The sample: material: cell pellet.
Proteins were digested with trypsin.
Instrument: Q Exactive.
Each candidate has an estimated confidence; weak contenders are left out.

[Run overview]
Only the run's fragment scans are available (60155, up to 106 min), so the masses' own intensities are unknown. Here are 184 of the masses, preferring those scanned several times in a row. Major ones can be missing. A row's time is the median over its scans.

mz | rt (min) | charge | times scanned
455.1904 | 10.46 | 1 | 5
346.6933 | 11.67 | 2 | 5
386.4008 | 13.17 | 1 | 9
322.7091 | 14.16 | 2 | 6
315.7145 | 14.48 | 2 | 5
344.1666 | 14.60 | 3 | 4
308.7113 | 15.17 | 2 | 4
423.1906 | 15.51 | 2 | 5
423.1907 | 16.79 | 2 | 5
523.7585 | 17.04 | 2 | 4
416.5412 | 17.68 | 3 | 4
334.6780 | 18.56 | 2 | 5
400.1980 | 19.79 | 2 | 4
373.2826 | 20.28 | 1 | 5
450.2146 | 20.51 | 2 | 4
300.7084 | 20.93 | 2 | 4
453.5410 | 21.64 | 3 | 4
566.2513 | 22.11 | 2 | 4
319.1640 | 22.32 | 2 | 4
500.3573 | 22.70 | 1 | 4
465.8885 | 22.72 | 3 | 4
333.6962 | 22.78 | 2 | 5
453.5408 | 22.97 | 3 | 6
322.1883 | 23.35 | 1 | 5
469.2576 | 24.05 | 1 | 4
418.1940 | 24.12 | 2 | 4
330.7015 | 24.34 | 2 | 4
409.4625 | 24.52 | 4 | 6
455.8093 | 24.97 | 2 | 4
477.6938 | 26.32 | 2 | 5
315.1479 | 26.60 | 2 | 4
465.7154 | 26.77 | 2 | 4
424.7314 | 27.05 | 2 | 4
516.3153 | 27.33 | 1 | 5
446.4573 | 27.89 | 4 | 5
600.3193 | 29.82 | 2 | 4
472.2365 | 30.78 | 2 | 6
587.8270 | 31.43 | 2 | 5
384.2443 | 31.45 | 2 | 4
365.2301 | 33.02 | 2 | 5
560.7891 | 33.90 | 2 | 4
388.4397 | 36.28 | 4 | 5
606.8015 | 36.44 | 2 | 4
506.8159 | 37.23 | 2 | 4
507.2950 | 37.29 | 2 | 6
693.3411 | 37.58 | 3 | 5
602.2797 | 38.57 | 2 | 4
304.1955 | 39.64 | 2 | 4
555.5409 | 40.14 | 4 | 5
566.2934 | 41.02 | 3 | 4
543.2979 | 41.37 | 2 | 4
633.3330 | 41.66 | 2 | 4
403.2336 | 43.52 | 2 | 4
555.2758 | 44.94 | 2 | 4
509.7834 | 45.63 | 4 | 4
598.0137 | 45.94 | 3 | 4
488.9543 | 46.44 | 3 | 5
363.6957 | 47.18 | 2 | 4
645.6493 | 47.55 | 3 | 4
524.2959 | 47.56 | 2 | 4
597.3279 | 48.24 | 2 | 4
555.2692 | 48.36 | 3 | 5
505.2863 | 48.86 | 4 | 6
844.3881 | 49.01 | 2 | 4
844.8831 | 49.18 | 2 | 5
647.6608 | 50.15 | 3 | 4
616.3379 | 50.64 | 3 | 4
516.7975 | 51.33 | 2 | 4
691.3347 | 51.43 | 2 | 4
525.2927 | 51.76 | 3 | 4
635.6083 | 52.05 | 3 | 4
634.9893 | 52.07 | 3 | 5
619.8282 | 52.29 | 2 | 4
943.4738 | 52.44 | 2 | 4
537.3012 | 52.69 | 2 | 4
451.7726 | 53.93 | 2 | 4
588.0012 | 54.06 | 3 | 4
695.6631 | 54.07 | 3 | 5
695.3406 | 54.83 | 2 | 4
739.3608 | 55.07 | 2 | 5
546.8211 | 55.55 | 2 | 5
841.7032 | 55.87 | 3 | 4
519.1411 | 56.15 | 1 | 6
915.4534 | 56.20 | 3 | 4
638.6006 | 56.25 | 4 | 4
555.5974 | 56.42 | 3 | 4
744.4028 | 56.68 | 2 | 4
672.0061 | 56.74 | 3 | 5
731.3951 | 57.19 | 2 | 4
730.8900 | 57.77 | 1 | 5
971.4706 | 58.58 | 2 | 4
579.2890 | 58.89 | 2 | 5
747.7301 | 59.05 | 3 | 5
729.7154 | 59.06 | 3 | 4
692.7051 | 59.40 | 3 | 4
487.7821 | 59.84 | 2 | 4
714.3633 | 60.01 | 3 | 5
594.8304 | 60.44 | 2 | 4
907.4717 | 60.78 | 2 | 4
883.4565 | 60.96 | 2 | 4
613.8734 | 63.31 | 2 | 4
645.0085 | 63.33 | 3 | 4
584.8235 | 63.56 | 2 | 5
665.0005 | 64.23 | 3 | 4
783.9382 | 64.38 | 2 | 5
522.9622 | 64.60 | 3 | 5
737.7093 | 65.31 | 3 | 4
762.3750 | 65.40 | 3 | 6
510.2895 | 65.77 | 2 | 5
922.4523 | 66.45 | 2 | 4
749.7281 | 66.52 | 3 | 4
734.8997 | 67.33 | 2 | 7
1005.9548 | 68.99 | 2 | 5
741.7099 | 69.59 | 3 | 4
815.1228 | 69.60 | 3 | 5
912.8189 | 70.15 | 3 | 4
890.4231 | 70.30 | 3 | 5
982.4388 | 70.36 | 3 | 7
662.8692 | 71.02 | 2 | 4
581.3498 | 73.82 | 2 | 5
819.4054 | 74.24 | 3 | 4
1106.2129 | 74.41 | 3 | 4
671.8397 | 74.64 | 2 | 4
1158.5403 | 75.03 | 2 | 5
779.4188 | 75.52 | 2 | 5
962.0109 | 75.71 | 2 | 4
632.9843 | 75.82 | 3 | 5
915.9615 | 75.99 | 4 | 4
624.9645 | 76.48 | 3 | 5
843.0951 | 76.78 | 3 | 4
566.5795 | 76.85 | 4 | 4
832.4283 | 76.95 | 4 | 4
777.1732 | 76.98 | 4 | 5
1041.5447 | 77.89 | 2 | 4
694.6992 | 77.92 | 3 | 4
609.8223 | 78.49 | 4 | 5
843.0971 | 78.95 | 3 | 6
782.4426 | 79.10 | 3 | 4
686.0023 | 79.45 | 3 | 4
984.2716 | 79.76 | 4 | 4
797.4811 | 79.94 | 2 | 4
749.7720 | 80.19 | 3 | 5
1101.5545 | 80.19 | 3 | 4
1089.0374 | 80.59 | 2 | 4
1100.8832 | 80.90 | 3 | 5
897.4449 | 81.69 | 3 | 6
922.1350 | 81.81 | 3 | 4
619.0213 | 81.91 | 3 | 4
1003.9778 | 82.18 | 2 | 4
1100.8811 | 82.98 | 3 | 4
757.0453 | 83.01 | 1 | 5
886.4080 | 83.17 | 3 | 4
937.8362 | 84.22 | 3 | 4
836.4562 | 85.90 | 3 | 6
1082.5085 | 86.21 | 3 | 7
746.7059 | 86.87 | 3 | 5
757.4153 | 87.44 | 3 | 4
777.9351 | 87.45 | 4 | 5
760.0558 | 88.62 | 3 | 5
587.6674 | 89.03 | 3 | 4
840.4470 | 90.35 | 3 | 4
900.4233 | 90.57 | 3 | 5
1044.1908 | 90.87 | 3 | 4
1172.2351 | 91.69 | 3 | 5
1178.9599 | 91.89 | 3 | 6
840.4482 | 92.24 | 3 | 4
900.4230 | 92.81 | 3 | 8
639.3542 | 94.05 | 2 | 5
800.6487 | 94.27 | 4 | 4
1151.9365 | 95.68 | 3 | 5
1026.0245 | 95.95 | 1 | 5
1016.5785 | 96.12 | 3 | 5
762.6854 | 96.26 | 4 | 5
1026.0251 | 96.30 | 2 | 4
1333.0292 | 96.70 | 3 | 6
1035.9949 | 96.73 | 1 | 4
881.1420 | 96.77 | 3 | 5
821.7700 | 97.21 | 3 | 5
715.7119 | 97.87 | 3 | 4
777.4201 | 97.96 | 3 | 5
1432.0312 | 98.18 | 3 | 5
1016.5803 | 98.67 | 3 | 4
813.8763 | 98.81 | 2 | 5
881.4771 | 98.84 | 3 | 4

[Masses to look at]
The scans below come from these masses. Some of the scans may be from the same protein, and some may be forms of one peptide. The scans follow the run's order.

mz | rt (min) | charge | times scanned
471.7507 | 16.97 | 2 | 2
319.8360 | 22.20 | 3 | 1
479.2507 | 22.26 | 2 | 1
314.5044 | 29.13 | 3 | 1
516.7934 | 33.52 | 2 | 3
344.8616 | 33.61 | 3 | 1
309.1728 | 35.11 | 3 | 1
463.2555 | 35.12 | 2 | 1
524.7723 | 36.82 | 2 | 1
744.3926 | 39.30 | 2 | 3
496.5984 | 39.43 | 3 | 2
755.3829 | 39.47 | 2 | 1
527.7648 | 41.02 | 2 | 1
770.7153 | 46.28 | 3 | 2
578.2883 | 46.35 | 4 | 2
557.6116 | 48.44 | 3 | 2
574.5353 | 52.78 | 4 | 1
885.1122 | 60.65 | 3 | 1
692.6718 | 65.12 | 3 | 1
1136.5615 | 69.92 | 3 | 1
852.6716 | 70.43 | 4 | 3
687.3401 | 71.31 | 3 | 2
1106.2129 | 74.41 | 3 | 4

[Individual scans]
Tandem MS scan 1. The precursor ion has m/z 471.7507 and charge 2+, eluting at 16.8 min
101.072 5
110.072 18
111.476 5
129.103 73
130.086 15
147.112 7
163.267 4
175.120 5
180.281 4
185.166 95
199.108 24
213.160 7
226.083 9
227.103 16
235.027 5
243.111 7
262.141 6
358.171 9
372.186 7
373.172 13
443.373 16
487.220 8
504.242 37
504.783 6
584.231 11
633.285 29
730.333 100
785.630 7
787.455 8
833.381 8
Peaks accounted for:
147.112  y1+
262.141  y2+
504.242  y4+
633.285  y5+
730.333  y6+
213.160  b2+
129.103  y1-H2O+
130.086  y1-NH3+
372.186  y3-H2O+
373.172  y3-NH3+
487.220  y4-NH3+
185.166  a2+
199.108  PE-CO internal
227.103  PE internal
243.111  NQ internal
584.231  PENQD internal
101.072  immonium Q
Best match: VIPENQDK (confident)
Protein: Beta sliding clamp (dnaN, A0A0B7GV75, Treponema phagedenis)

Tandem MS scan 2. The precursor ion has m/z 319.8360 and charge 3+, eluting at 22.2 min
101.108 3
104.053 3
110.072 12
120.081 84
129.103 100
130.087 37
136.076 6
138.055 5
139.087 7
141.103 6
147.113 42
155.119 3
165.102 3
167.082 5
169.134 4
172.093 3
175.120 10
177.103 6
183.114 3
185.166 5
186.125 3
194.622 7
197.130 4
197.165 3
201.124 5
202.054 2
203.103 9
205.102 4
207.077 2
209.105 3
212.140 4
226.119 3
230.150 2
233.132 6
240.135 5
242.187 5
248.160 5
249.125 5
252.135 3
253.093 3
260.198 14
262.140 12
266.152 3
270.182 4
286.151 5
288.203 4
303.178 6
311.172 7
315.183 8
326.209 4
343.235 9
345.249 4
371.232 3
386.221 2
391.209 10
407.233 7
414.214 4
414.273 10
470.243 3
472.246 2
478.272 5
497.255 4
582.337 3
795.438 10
Peaks accounted for:
147.113  y1+
260.198  y2+
407.233  y3+
478.272  y4+
167.082  b3++
129.103  y1-H2O+
130.087  y1-NH3+
242.187  y2-H2O+
343.235  y3-CH4SO+
414.273  y4-CH4SO+
212.140  b2-CH4SO+
101.108  immonium K
104.053  immonium M
120.081  immonium F
Best match: M[+15.9949]KGFAM[+15.9949]IK (confident)
Protein: NAD(P)-dependent alcohol dehydrogenase (adh, A0A0B7H1Q9, Treponema phagedenis)

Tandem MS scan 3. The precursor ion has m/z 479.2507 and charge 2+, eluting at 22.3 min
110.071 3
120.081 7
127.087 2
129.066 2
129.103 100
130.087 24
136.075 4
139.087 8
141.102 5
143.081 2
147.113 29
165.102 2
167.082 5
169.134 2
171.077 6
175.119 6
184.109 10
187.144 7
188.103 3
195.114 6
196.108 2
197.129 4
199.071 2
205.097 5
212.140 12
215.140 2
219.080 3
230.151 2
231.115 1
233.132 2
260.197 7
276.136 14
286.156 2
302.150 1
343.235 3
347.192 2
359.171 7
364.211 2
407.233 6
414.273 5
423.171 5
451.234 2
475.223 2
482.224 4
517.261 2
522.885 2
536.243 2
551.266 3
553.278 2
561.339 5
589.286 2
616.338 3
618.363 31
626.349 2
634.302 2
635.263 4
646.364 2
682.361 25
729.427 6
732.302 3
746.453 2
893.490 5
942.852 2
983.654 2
Same neutral mass as scan 2, at another charge and at about the same time. Recurring here: scan 2's y1+, y2+ and y3+.
Peaks accounted for:
147.113  y1+
260.197  y2+
407.233  y3+
682.361  y6+
276.136  b2+
551.266  b5+
129.103  y1-H2O+
130.087  y1-NH3+
343.235  y3-CH4SO+
414.273  y4-CH4SO+
561.339  y5-CH4SO+
618.363  y6-CH4SO+
746.453  y7-CH4SO+
212.140  b2-CH4SO+
634.302  b6-CH4SO+
423.171  GFAM[+15.9949] internal
120.081  immonium F
Best match: M[+15.9949]KGFAM[+15.9949]IK (confident)
Protein: NAD(P)-dependent alcohol dehydrogenase (adh, A0A0B7H1Q9, Treponema phagedenis)

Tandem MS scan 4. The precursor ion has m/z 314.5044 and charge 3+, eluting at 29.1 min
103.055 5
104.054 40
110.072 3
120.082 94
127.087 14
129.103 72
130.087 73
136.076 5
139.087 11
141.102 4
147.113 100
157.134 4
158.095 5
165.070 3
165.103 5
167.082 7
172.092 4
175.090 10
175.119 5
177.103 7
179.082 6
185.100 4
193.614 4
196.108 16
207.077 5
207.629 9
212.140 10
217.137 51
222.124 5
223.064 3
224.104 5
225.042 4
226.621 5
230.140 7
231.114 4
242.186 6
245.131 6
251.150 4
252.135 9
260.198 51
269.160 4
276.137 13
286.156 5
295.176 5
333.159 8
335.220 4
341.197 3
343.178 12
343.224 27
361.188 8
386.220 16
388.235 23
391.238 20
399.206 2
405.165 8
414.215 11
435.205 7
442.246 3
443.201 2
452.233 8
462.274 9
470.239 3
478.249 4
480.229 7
Against scan 2, the neutral mass is about 15.99 Da lighter. Shared peaks include that scan's b3++, y1+ and y2+. Moved by the same mass: scan 2's y3+ to 391.238, y4+ to 462.274.
Peaks accounted for:
147.113  y1+
260.198  y2+
391.238  y3+
462.274  y4+
276.137  b2+
333.159  b3+
167.082  b3++
480.229  b4+
129.103  y1-H2O+
130.087  y1-NH3+
242.186  y2-H2O+
212.140  b2-CH4SO+
269.160  b3-CH4SO+
452.233  a4+
217.137  MI-CO internal
245.131  MI internal
104.054  immonium M
120.082  immonium F
Best match: M[+15.9949]KGFAMIK (confident)
Protein: NAD(P)-dependent alcohol dehydrogenase (adh, A0A0B7H1Q9, Treponema phagedenis)

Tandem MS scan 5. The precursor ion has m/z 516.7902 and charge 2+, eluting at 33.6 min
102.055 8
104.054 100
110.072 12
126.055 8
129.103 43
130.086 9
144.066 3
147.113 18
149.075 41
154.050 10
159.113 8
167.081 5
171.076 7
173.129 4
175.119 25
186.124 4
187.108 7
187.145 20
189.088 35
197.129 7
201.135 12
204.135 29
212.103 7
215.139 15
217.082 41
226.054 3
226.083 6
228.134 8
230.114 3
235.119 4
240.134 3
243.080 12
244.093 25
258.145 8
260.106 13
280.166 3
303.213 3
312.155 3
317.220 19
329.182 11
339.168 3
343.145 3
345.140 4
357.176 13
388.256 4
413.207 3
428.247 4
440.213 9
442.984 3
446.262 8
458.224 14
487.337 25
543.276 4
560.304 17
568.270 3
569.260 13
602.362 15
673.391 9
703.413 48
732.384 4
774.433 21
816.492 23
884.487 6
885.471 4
Peaks accounted for:
175.119  y1+
303.213  y2+
487.337  y4+
602.362  y5+
703.413  y6+
816.492  y7+
217.082  b2+
312.155  b3-H2O+
413.207  b4-H2O+
189.088  a2+
102.055  immonium E
Best match: SELTDALKR (confident)
Protein: Beta sliding clamp (dnaN, A0A0B7GV75, Treponema phagedenis)
Looks chimeric with: MQTINELGK, charge 2, m/z 517.27; its peaks: y1+ 147.113, y2+ 204.135, b2+ 260.106, y3+ 317.220, y4+ 446.262, y5+ 560.304, y6+ 673.391, y7+ 774.433

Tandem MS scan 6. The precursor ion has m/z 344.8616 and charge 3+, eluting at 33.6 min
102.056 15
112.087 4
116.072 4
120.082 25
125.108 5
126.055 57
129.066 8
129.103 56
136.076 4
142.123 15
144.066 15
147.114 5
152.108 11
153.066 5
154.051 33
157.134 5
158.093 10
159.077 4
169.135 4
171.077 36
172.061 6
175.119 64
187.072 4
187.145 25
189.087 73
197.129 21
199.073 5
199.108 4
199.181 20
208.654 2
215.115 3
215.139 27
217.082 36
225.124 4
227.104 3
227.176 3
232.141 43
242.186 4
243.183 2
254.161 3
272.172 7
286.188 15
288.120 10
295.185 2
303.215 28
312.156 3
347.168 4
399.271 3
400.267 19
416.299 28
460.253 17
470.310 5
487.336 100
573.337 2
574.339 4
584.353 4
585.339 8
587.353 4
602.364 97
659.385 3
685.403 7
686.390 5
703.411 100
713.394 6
Same neutral mass as scan 5, in a different charge state and at about the same time. Shared peaks include that scan's b2+, y1+, y2+, y4+, y5+ and y6+.
Peaks accounted for:
175.119  y1+
303.215  y2+
416.299  y3+
208.654  y3++
487.336  y4+
602.364  y5+
703.411  y6+
217.082  b2+
158.093  y1-NH3+
286.188  y2-NH3+
399.271  y3-NH3+
470.310  y4-NH3+
584.353  y5-H2O+
585.339  y5-NH3+
685.403  y6-H2O+
686.390  y6-NH3+
199.073  b2-H2O+
312.156  b3-H2O+
189.087  a2+
159.077  DA-CO internal
187.072  DA internal
187.145  LT-CO internal
197.129  LT-H2O internal
215.139  LT internal
242.186  LK internal
288.120  TDA internal
102.056  immonium E
112.087  immonium R-NH3
Best match: SELTDALKR (confident)
Protein: Beta sliding clamp (dnaN, A0A0B7GV75, Treponema phagedenis)

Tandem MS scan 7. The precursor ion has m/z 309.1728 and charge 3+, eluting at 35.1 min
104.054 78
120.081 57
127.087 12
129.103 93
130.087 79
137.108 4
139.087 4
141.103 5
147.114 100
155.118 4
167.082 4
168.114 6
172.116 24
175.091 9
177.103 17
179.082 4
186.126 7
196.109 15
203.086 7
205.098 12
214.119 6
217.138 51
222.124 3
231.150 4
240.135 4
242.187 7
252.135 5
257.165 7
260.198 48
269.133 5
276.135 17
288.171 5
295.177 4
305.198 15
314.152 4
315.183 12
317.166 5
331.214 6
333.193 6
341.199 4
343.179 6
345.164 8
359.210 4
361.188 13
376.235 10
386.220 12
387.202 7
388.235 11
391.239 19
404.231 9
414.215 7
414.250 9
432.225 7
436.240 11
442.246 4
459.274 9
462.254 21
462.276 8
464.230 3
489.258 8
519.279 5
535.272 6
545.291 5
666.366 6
Relative to scan 4, the neutral mass is about 15.99 Da lighter. Shared peaks include scan 4's y1+, y2+, y3+ and y4+. Moved by the same mass: that scan's b3+ to 317.166, b4+ to 464.230.
Peaks accounted for:
147.114  y1+
260.198  y2+
391.239  y3+
462.276  y4+
666.366  y6+
317.166  b3+
464.230  b4+
535.272  b5+
129.103  y1-H2O+
130.087  y1-NH3+
242.187  y2-H2O+
436.240  a4+
175.091  AM-CO internal
177.103  GF-CO internal
186.126  KG internal
203.086  AM internal
205.098  GF internal
276.135  GFA internal
333.193  KGF internal
404.231  KGFA internal
104.054  immonium M
120.081  immonium F
Best match: MKGFAMIK (confident)
Protein: NAD(P)-dependent alcohol dehydrogenase (adh, A0A0B7H1Q9, Treponema phagedenis)

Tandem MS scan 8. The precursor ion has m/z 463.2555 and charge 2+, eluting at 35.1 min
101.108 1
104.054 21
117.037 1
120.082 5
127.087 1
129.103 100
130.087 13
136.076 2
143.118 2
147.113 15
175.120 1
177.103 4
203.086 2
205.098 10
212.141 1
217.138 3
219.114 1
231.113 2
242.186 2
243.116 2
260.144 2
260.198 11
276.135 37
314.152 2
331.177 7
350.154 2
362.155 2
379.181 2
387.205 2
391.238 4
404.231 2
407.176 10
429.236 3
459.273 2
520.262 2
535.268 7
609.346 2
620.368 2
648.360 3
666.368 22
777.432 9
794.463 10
The same neutral mass as scan 7, in a different charge state and at about the same time. Recurring here: scan 7's b5+, y1+, y2+, y3+ and y6+.
Peaks accounted for:
147.113  y1+
260.198  y2+
391.238  y3+
609.346  y5+
666.368  y6+
794.463  y7+
260.144  b2+
535.268  b5+
129.103  y1-H2O+
130.087  y1-NH3+
242.186  y2-H2O+
777.432  y7-NH3+
243.116  b2-NH3+
276.135  GFA internal
350.154  FAM internal
404.231  KGFA internal
407.176  GFAM internal
101.108  immonium K
104.054  immonium M
120.082  immonium F
Best match: MKGFAMIK (confident)
Protein: NAD(P)-dependent alcohol dehydrogenase (adh, A0A0B7H1Q9, Treponema phagedenis)

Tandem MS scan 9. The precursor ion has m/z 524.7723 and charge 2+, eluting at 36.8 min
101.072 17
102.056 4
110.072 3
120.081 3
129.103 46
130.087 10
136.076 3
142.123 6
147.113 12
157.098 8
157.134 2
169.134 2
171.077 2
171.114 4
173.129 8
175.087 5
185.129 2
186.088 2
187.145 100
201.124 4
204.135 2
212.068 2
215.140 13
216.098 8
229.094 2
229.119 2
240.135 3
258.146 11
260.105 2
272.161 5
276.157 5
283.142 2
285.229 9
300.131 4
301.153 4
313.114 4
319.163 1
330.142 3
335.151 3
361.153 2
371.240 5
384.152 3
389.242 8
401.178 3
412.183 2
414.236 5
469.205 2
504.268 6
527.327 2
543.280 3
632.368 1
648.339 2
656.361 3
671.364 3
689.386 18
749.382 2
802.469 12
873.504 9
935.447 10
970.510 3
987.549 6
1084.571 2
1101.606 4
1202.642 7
Peaks accounted for:
147.113  y1+
276.157  y2+
389.242  y3+
648.339  y5+
749.382  y6+
935.447  y8+
171.114  b2+
129.103  y1-H2O+
130.087  y1-NH3+
258.146  y2-H2O+
272.161  a3+
102.056  immonium E
Best match: IGETGW[+15.9949]IEK (leaning) or LGETGW[+15.9949]IEK (doubtful)
Mass alone cannot separate the I and L versions.
Protein: NAD(P)-dependent alcohol dehydrogenase (adh, A0A0B7H1Q9, Treponema phagedenis), if the peptide is right

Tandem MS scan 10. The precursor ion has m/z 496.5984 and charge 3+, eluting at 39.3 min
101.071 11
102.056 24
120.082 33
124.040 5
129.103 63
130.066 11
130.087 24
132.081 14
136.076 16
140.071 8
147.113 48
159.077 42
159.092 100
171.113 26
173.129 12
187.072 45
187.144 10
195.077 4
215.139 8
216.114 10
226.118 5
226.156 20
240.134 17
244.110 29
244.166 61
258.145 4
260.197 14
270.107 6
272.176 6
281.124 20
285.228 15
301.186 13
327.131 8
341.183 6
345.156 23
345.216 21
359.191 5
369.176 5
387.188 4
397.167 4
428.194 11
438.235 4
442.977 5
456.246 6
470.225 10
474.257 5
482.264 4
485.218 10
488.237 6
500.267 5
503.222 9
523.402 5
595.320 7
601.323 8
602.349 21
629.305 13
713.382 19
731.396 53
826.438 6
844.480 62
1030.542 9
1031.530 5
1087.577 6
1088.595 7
Peaks accounted for:
147.113  y1+
244.166  y2+
345.216  y3+
474.257  y4+
602.349  y5+
731.396  y6+
844.480  y7+
1087.577  y9+
171.113  b2+
129.103  y1-H2O+
130.087  y1-NH3+
226.156  y2-H2O+
456.246  y4-H2O+
713.382  y6-H2O+
159.077  TG internal
187.072  GE internal
216.114  GW-CO internal
240.134  EK-H2O internal
244.110  GW internal
258.145  EK internal
341.183  KET-H2O internal
345.156  TGW internal
359.191  KET internal
369.176  EKE-H2O internal
387.188  EKE internal
488.237  EKET internal
102.056  immonium E
159.092  immonium W
Best match: IGETGWIEKETPK (confident)
Protein: NAD(P)-dependent alcohol dehydrogenase (adh, A0A0B7H1Q9, Treponema phagedenis)

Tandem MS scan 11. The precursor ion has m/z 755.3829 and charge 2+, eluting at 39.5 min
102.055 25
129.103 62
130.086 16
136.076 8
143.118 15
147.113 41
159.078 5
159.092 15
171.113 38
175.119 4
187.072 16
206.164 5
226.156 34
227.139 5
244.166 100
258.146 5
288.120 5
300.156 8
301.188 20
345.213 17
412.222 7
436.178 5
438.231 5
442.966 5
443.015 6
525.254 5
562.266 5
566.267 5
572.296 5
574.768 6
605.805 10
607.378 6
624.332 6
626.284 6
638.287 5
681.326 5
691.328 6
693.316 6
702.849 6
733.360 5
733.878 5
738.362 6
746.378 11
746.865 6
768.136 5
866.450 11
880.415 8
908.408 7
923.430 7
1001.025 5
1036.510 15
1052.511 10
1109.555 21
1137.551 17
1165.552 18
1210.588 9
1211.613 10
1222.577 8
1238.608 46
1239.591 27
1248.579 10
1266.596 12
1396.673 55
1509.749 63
Against scan 10, the neutral mass is about 21.98 Da heavier. Recurring here: scan 10's b2+, y1+, y2+ and y3+. Moved by the same mass: that scan's y7+ to 866.450, y9+ to 1109.555.
Peaks accounted for:
147.113  y1+
244.166  y2+
345.213  y3+
866.450  y7+
1109.555  y9+
1210.588  y10+
605.805  y10++
1396.673  y12+
171.113  b2+
300.156  b3+
908.408  b8+
1036.510  b9+
1165.552  b10+
1266.596  b11+
129.103  y1-H2O+
130.086  y1-NH3+
226.156  y2-H2O+
227.139  y2-NH3+
626.284  b6-H2O+
574.768  b10-NH3++
1248.579  b11-H2O+
143.118  a2+
880.415  a8+
1137.551  a10+
1238.608  a11+
746.378  precursor-H2O++
746.865  precursor-NH3++
1509.749  precursor+
159.078  TG internal
187.072  GE internal
258.146  KE internal
288.120  GET internal
102.055  immonium E
159.092  immonium W
Best match: IGETGWIEKETPK and a sodium ion in place of a proton (+21.982 Da), position not fixed by the fragments (fairly confident)
Protein: NAD(P)-dependent alcohol dehydrogenase (adh, A0A0B7H1Q9, Treponema phagedenis)

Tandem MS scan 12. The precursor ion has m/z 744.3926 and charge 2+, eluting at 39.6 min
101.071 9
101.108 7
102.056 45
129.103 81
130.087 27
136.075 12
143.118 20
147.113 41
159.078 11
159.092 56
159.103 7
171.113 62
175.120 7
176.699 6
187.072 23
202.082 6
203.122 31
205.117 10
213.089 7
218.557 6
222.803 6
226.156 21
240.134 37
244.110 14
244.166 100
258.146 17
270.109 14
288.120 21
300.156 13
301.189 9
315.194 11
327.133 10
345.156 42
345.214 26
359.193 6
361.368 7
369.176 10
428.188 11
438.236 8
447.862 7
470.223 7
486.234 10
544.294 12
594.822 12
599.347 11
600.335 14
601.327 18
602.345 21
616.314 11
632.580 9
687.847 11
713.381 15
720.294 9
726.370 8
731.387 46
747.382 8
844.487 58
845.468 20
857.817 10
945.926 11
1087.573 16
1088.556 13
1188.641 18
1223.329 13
Same neutral mass as scan 10, in a different charge state and at about the same time. Recurring here: that scan's b2+, y1+, y2+, y3+, y5+, y6+, y7+ and y9+.
Peaks accounted for:
147.113  y1+
244.166  y2+
345.214  y3+
602.345  y5+
731.387  y6+
844.487  y7+
1087.573  y9+
544.294  y9++
1188.641  y10+
594.822  y10++
687.847  y12++
171.113  b2+
300.156  b3+
129.103  y1-H2O+
130.087  y1-NH3+
226.156  y2-H2O+
713.381  y6-H2O+
143.118  a2+
159.078  TG internal
187.072  GE internal
240.134  EK-H2O internal
244.110  GW internal
258.146  EK internal
270.109  GET-H2O internal
288.120  GET internal
345.156  TGW internal
359.193  KET internal
486.234  GWIE internal
101.108  immonium K
102.056  immonium E
159.092  immonium W
Best match: IGETGWIEKETPK (confident)
Protein: NAD(P)-dependent alcohol dehydrogenase (adh, A0A0B7H1Q9, Treponema phagedenis)

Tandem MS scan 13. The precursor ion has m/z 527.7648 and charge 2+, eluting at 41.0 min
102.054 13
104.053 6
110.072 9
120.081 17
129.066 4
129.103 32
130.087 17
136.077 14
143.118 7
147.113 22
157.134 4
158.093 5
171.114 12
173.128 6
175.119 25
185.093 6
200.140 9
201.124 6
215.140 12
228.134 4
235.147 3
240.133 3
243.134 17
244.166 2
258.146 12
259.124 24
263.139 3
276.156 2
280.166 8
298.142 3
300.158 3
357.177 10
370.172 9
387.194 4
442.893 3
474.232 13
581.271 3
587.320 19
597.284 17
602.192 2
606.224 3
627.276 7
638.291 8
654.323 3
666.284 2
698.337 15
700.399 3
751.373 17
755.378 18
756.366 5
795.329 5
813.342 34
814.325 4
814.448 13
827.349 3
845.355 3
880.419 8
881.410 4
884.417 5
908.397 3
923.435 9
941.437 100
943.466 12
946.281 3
Against scan 11, the neutral mass is about 455.24 Da lighter. Shared peaks include that scan's b2+, b3+, b8+ and y1+. Shifted by that mass: that scan's y9+ to 654.323 (y5+ here), y12+ to 941.437 (y8+ here).
Peaks accounted for:
147.113  y1+
298.142  y2+
654.323  y5+
755.378  y6+
884.417  y7+
941.437  y8+
171.114  b2+
300.158  b3+
908.397  b8+
129.103  y1-H2O+
130.087  y1-NH3+
923.435  y8-H2O+
143.118  a2+
880.419  a8+
102.054  immonium E
Best match: IGETGWIEK + a sodium ion in place of a proton (+21.982 Da) (site open) (leaning) or LGETGWIEK with a sodium ion in place of a proton (+21.982 Da) (unlocalised) (doubtful)
Mass alone cannot separate the I and L versions.
Protein: NAD(P)-dependent alcohol dehydrogenase (adh, A0A0B7H1Q9, Treponema phagedenis)

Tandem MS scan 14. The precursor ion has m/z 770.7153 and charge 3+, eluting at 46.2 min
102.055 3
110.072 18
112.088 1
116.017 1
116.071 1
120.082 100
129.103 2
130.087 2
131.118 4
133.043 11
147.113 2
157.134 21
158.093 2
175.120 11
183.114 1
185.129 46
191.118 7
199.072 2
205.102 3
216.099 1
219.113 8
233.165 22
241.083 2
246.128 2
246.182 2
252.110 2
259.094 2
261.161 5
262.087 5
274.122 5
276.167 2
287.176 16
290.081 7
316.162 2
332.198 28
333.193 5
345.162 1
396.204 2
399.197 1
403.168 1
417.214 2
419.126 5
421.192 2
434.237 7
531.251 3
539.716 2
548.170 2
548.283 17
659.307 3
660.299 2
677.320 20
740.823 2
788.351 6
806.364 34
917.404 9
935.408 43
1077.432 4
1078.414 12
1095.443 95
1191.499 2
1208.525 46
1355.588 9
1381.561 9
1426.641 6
Peaks accounted for:
147.113  y1+
246.182  y2+
252.110  b2+
1381.561  b12+
740.823  b13++
129.103  y1-H2O+
130.087  y1-NH3+
102.055  immonium E
110.072  immonium H
133.043  immonium C(cam)
Best match: HNM[+15.9949]ILGHESC[+57.0215]GEVVEVGSLVK (fairly confident)
Protein: NAD(P)-dependent alcohol dehydrogenase (adh, A0A0B7H1Q9, Treponema phagedenis)
Looks chimeric with: IAFLC[+57.0215]EEENTGTR, charge 2, m/z 770.36; its peaks: y1+ 175.120, b2+ 185.129, y2+ 276.167, b3+ 332.198, y4+ 434.237, y5+ 548.283, y6+ 677.320, y7+ 806.364, y8+ 935.408, y9+ 1095.443, y10+ 1208.525, y11+ 1355.588

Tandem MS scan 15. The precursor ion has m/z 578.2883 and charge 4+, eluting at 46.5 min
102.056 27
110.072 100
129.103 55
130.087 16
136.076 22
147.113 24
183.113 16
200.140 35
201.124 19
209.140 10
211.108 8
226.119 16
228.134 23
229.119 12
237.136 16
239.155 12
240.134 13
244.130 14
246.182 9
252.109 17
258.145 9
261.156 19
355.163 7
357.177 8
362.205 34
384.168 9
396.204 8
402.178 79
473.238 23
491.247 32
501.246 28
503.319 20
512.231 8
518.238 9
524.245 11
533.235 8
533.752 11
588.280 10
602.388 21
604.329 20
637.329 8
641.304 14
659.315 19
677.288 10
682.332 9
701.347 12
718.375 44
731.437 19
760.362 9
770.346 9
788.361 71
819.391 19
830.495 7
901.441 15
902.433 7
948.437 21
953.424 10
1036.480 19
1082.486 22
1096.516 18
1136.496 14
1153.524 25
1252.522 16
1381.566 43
Same neutral mass as scan 14, in a different charge state and at about the same time. The peaks in common include scan 14's b2+, b12+, y1+ and y2+.
Peaks accounted for:
147.113  y1+
246.182  y2+
503.319  y5+
602.388  y6+
731.437  y7+
830.495  y8+
252.109  b2+
512.231  b4+
682.332  b6+
819.391  b7+
948.437  b8+
518.238  b9++
1252.522  b11+
1381.566  b12+
129.103  y1-H2O+
130.087  y1-NH3+
226.119  VGS-H2O internal
240.134  GSL-H2O internal
244.130  VGS internal
258.145  GSL internal
102.056  immonium E
110.072  immonium H
Best match: HNM[+15.9949]ILGHESC[+57.0215]GEVVEVGSLVK (confident)
Protein: NAD(P)-dependent alcohol dehydrogenase (adh, A0A0B7H1Q9, Treponema phagedenis)
Looks chimeric with: TYHVSAELINIETNK, charge 3, m/z 577.97; its peaks: y2+ 261.156, y3+ 362.205, b3+ 402.178, y4+ 491.247, b4+ 501.246, b5+ 588.280, y5+ 604.329, b6+ 659.315, y6+ 718.375, b7+ 788.361, b8+ 901.441

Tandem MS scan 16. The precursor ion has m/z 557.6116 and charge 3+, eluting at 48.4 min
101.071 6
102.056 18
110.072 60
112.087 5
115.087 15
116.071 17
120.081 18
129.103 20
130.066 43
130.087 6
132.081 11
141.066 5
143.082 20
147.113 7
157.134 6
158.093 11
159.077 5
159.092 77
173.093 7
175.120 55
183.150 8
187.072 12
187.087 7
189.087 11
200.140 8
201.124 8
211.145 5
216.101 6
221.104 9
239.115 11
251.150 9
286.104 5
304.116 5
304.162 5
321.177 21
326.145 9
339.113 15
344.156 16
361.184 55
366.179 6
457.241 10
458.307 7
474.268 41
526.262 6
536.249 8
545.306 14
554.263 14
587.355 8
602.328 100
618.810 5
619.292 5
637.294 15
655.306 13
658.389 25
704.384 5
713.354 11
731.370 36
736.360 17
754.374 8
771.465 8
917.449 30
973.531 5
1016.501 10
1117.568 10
Peaks accounted for:
175.120  y1+
304.162  y2+
361.184  y3+
474.268  y4+
545.306  y5+
602.328  y6+
731.370  y7+
917.449  y8+
1117.568  y10+
189.087  b2+
304.116  b3+
554.263  b5+
655.306  b6+
754.374  b7+
158.093  y1-NH3+
344.156  y3-NH3+
457.241  y4-NH3+
713.354  y7-H2O+
618.810  y11-H2O++
286.104  b3-H2O+
536.249  b5-H2O+
637.294  b6-H2O+
736.360  b7-H2O+
526.262  a5+
159.077  EG-CO internal
187.072  EG internal
201.124  TV internal
221.104  HT-H2O internal
239.115  HT internal
251.150  IH internal
366.179  DIH internal
102.056  immonium E
110.072  immonium H
112.087  immonium R-NH3
159.092  immonium W
Best match: TSDIHTVWEGAIGER (confident)
Protein: NAD(P)-dependent alcohol dehydrogenase (adh, A0A0B7H1Q9, Treponema phagedenis)

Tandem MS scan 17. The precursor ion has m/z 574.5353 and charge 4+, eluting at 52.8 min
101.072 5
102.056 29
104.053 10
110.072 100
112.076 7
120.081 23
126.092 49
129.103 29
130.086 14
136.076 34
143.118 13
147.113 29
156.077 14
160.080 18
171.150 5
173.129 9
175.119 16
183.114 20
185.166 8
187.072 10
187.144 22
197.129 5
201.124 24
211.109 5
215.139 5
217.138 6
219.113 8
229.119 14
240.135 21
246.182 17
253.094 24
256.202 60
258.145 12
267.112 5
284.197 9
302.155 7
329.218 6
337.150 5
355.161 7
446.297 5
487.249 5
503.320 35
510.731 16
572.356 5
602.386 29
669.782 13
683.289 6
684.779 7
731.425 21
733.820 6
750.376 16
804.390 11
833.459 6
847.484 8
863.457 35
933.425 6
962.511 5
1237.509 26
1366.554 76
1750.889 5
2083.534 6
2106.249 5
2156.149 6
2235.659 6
Compared with scan 14, this peptide measures about 15.01 Da lighter. Recurring here: that scan's y1+ and y2+. Shifted by that mass: scan 14's b12+ to 1366.554.
Peaks accounted for:
147.113  y1+
246.182  y2+
446.297  y4+
503.320  y5+
602.386  y6+
731.425  y7+
253.094  b2+
804.390  b7+
933.425  b8+
510.731  b9++
1237.509  b11+
1366.554  b12+
129.103  y1-H2O+
130.086  y1-NH3+
215.139  y4-NH3++
240.135  GSL-H2O internal
258.145  GSL internal
284.197  ILG internal
102.056  immonium E
104.053  immonium M
110.072  immonium H
Best match: HN[+0.9840]MILGHESC[+57.0215]GEVVEVGSLVK (confident)
Protein: NAD(P)-dependent alcohol dehydrogenase (adh, A0A0B7H1Q9, Treponema phagedenis)

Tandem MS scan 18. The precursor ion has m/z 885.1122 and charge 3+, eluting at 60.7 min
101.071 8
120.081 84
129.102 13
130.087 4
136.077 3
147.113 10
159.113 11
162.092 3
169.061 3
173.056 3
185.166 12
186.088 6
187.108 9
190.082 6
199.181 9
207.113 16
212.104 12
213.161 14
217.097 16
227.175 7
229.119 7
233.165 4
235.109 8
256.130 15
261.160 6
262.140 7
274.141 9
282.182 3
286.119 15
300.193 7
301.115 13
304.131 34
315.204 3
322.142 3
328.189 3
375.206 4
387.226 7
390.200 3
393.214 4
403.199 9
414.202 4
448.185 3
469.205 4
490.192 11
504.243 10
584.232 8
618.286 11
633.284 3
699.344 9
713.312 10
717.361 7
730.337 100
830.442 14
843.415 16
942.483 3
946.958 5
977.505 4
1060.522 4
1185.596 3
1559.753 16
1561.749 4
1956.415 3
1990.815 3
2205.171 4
Compared with scan 1, this peptide measures about 1710.83 Da heavier. Recurring here: scan 1's y1+, y2+, y4+, y5+ and y6+.
Peaks accounted for:
147.113  y1+
262.140  y2+
390.200  y3+
504.243  y4+
633.284  y5+
730.337  y6+
843.415  y7+
942.483  y8+
1559.753  y13+
1060.522  y18++
235.109  b2+
322.142  b3+
129.102  y1-H2O+
130.087  y1-NH3+
713.312  y6-NH3+
217.097  b2-H2O+
304.131  b3-H2O+
403.199  b4-H2O+
207.113  a2+
159.113  SV-CO internal
173.056  DG internal
185.166  VL-CO internal
186.088  GQ internal
187.108  SV internal
199.181  LI-CO internal
212.104  PN internal
213.161  VL internal
227.175  LI internal
229.119  ID internal
256.130  SSV-H2O internal
274.141  SSV internal
282.182  SVL-H2O internal
300.193  SVL internal
301.115  DGQ internal
387.226  SSVL internal
414.202  IDGQ internal
448.185  DGQF internal
469.205  PENQ internal
490.192  PNYD internal
584.232  PENQD internal
618.286  PNYDK internal
717.361  PNYDKV internal
101.071  immonium Q
120.081  immonium F
136.077  immonium Y
Best match: FSSVLIDGQFPNYDKVIPENQDK (confident)
Protein: Beta sliding clamp (dnaN, A0A0B7GV75, Treponema phagedenis)

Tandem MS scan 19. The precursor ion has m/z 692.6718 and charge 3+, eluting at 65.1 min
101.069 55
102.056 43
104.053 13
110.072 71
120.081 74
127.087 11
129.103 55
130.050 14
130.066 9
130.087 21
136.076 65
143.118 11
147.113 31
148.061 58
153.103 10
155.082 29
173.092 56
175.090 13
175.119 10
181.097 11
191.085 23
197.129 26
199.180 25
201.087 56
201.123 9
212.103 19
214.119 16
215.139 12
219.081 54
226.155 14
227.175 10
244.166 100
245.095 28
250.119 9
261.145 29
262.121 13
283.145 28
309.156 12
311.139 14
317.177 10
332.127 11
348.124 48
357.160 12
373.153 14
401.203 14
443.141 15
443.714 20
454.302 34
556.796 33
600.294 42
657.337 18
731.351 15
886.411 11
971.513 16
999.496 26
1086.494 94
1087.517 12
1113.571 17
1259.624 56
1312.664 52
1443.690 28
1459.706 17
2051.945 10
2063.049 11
Peaks accounted for:
148.061  y1+
261.145  y2+
201.087  b2+
1086.494  b9+
600.294  b10++
1312.664  b11+
1459.706  b12+
130.050  y1-H2O+
173.092  a2+
357.160  PMQ internal
101.069  immonium Q
102.056  immonium E
104.053  immonium M
110.072  immonium H
120.081  immonium F
Best match: AEPNKDFFHIIM[+15.9949]PMQIE (leaning) or AEPNKDFFHIIMPM[+15.9949]QIE (doubtful)
Positional isomers that this scan does not fully resolve.
Protein: Beta sliding clamp (dnaN, A0A0B7GV75, Treponema phagedenis)

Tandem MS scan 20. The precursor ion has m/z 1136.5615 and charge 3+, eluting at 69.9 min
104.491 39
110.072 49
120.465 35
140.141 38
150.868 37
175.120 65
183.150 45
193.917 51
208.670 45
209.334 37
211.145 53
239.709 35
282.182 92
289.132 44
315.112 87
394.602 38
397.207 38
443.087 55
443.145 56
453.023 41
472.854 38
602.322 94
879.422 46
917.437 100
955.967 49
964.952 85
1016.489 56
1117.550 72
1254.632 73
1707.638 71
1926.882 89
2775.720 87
Against scan 16, the neutral mass is about 1736.85 Da heavier. Shared peaks include that scan's y1+, y6+, y8+ and y10+.
Peaks accounted for:
175.120  y1+
602.322  y6+
917.437  y8+
1117.550  y10+
1254.632  y11+
315.112  b3+
282.182  PLA internal
397.207  PLDA internal
110.072  immonium H
Best match: C[+57.0215]GPLDAIC[+57.0215]KPLALAPC[+57.0215]TSDIHTVWEGAIGER (tentative)
Protein: NAD(P)-dependent alcohol dehydrogenase (adh, A0A0B7H1Q9, Treponema phagedenis), if the peptide is right

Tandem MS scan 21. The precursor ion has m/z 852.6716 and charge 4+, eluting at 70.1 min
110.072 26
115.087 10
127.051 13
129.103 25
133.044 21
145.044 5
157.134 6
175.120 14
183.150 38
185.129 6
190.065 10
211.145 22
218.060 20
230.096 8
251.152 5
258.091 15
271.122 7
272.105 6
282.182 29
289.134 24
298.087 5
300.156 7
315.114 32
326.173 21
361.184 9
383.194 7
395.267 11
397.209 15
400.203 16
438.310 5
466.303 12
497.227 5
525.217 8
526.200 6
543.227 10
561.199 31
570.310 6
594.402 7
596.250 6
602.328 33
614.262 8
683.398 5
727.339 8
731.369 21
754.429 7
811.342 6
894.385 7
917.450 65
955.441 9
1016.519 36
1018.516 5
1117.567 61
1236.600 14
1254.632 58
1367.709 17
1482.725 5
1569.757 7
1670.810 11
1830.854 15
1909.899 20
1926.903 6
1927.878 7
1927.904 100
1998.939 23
Against scan 16, this peptide measures about 1736.84 Da heavier. Shared peaks include that scan's y1+, y3+, y6+, y7+, y8+ and y10+.
Peaks accounted for:
175.120  y1+
361.184  y3+
602.328  y6+
731.369  y7+
917.450  y8+
1016.519  y9+
1117.567  y10+
1254.632  y11+
1367.709  y12+
1482.725  y13+
1569.757  y14+
1670.810  y15+
1830.854  y16+
1927.904  y17+
1998.939  y18+
218.060  b2+
315.114  b3+
543.227  b5+
614.262  b6+
727.339  b7+
1909.899  y17-H2O+
955.441  y17-H2O++
525.217  b5-H2O+
596.250  b6-H2O+
133.044  a1+
190.065  a2+
157.134  AI-CO internal
183.150  PL-CO internal
185.129  AI internal
211.145  PL internal
230.096  PC[+57.0215]-CO internal
251.152  IH internal
258.091  PC[+57.0215] internal
282.182  PLA internal
289.134  C[+57.0215]K internal
300.156  LDA internal
326.173  PLD internal
383.194  GPLD internal
395.267  PLAL internal
397.209  PLDA internal
466.303  PLALA internal
561.199  PC[+57.0215]TSD internal
110.072  immonium H
Best match: C[+57.0215]GPLDAIC[+57.0215]KPLALAPC[+57.0215]TSDIHTVWEGAIGER (confident)
Protein: NAD(P)-dependent alcohol dehydrogenase (adh, A0A0B7H1Q9, Treponema phagedenis)

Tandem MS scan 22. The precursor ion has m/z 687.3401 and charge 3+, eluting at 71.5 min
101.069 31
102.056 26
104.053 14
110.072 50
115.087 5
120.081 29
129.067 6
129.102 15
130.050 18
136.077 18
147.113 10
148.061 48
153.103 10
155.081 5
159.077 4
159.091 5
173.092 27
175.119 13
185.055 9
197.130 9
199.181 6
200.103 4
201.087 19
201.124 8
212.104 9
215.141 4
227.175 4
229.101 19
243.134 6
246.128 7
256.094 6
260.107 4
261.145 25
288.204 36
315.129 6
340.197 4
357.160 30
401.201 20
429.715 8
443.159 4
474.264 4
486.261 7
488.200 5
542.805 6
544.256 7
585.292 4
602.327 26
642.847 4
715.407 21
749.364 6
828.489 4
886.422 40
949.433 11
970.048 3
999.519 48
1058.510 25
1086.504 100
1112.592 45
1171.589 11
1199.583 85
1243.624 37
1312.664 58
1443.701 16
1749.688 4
Peaks accounted for:
148.061  y1+
261.145  y2+
201.087  b2+
949.433  b8+
1086.504  b9+
1199.583  b10+
1312.664  b11+
1443.701  b12+
130.050  y1-H2O+
243.134  y2-H2O+
173.092  a2+
1058.510  a9+
1171.589  a10+
199.181  II-CO internal
212.104  PN internal
227.175  II internal
229.101  MP internal
260.107  MQ internal
340.197  PNK internal
357.160  PMQ internal
488.200  MPMQ internal
749.364  PNKDFF internal
102.056  immonium E
104.053  immonium M
110.072  immonium H
120.081  immonium F
Best match: AEPNKDFFHIIMPMQIE (confident)
Protein: Beta sliding clamp (dnaN, A0A0B7GV75, Treponema phagedenis)

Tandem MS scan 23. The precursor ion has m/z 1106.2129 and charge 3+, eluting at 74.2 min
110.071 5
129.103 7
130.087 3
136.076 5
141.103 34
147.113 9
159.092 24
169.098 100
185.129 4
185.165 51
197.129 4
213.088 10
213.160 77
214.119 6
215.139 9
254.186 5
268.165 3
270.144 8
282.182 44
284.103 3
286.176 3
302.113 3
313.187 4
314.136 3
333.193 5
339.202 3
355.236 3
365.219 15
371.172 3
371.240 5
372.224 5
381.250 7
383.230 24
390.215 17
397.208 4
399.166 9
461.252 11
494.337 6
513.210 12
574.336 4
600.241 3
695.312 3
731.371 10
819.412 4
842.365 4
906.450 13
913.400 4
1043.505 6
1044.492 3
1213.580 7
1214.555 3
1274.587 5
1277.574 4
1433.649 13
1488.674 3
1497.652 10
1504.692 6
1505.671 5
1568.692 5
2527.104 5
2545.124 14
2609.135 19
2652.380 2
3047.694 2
Peaks accounted for:
147.113  y1+
333.193  y2+
390.215  y3+
461.252  y4+
574.336  y5+
819.412  y8+
906.450  y9+
1043.505  y10+
1277.574  y12+
1497.652  y14+
1568.692  y15+
2609.135  y24+
213.160  b2+
494.337  b5+
129.103  y1-H2O+
130.087  y1-NH3+
1213.580  y12-CH4SO+
1504.692  y15-CH4SO+
185.165  a2+
268.165  AIT-H2O internal
282.182  IPA internal
286.176  AIT internal
314.136  TPD internal
383.230  PAIT internal
399.166  PDW internal
513.210  PDWN internal
600.241  PDWNS internal
110.071  immonium H
136.076  immonium Y
159.092  immonium W
Best match: VLIPAITPDWNSLEAQAGYSM[+15.9949]HSGGMLAGWK (fairly confident)
Protein: NAD(P)-dependent alcohol dehydrogenase (adh, A0A0B7H1Q9, Treponema phagedenis)

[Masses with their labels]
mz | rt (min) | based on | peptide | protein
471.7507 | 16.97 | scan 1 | VIPENQDK | dnaN
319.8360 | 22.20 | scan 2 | M[+15.9949]KGFAM[+15.9949]IK | adh
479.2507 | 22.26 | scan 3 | M[+15.9949]KGFAM[+15.9949]IK | adh
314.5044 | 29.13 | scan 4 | M[+15.9949]KGFAMIK | adh
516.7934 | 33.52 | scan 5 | SELTDALKR | dnaN
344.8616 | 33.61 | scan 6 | SELTDALKR | dnaN
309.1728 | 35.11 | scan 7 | MKGFAMIK | adh
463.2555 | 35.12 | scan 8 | MKGFAMIK | adh
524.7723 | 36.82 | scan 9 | IGETGW[+15.9949]IEK (uncertain) | adh, if the peptide is right
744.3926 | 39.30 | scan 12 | IGETGWIEKETPK | adh
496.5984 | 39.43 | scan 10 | IGETGWIEKETPK | adh
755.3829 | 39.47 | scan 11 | IGETGWIEKETPK, carrying a sodium ion in place of a proton (+21.982 Da) at an undetermined site | adh
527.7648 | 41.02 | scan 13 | IGETGWIEK, carrying a sodium ion in place of a proton (+21.982 Da) at an undetermined site (I or L uncertain) | adh
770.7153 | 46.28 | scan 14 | HNM[+15.9949]ILGHESC[+57.0215]GEVVEVGSLVK | adh
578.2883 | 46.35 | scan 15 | HNM[+15.9949]ILGHESC[+57.0215]GEVVEVGSLVK | adh
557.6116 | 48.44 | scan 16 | TSDIHTVWEGAIGER | adh
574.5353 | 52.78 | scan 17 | HN[+0.9840]MILGHESC[+57.0215]GEVVEVGSLVK | adh
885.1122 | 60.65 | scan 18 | FSSVLIDGQFPNYDKVIPENQDK | dnaN
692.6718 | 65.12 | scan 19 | AEPNKDFFHIIM[+15.9949]PMQIE (site uncertain) | dnaN
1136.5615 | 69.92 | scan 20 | C[+57.0215]GPLDAIC[+57.0215]KPLALAPC[+57.0215]TSDIHTVWEGAIGER (uncertain) | adh, if the peptide is right
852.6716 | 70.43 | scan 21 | C[+57.0215]GPLDAIC[+57.0215]KPLALAPC[+57.0215]TSDIHTVWEGAIGER | adh
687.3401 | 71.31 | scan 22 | AEPNKDFFHIIMPMQIE | dnaN
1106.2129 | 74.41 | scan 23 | VLIPAITPDWNSLEAQAGYSM[+15.9949]HSGGMLAGWK | adh

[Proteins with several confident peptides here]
- Scans 1, 5, 6, 18, 19 and 22: 4 peptides of Beta sliding clamp (dnaN, A0A0B7GV75, Treponema phagedenis). These scans cover residues 232-254, 261-269 and 351-367 of its 367 residues.
- Scans 2, 3, 4, 7, 8, 10, 11, 12, 13, 14, 15, 16, 17, 21 and 23: 7 peptides of NAD(P)-dependent alcohol dehydrogenase (adh, A0A0B7H1Q9, Treponema phagedenis). These scans cover residues 1-73 and 81-111 of its 351 residues. Scans 9 and 20 may belong here too.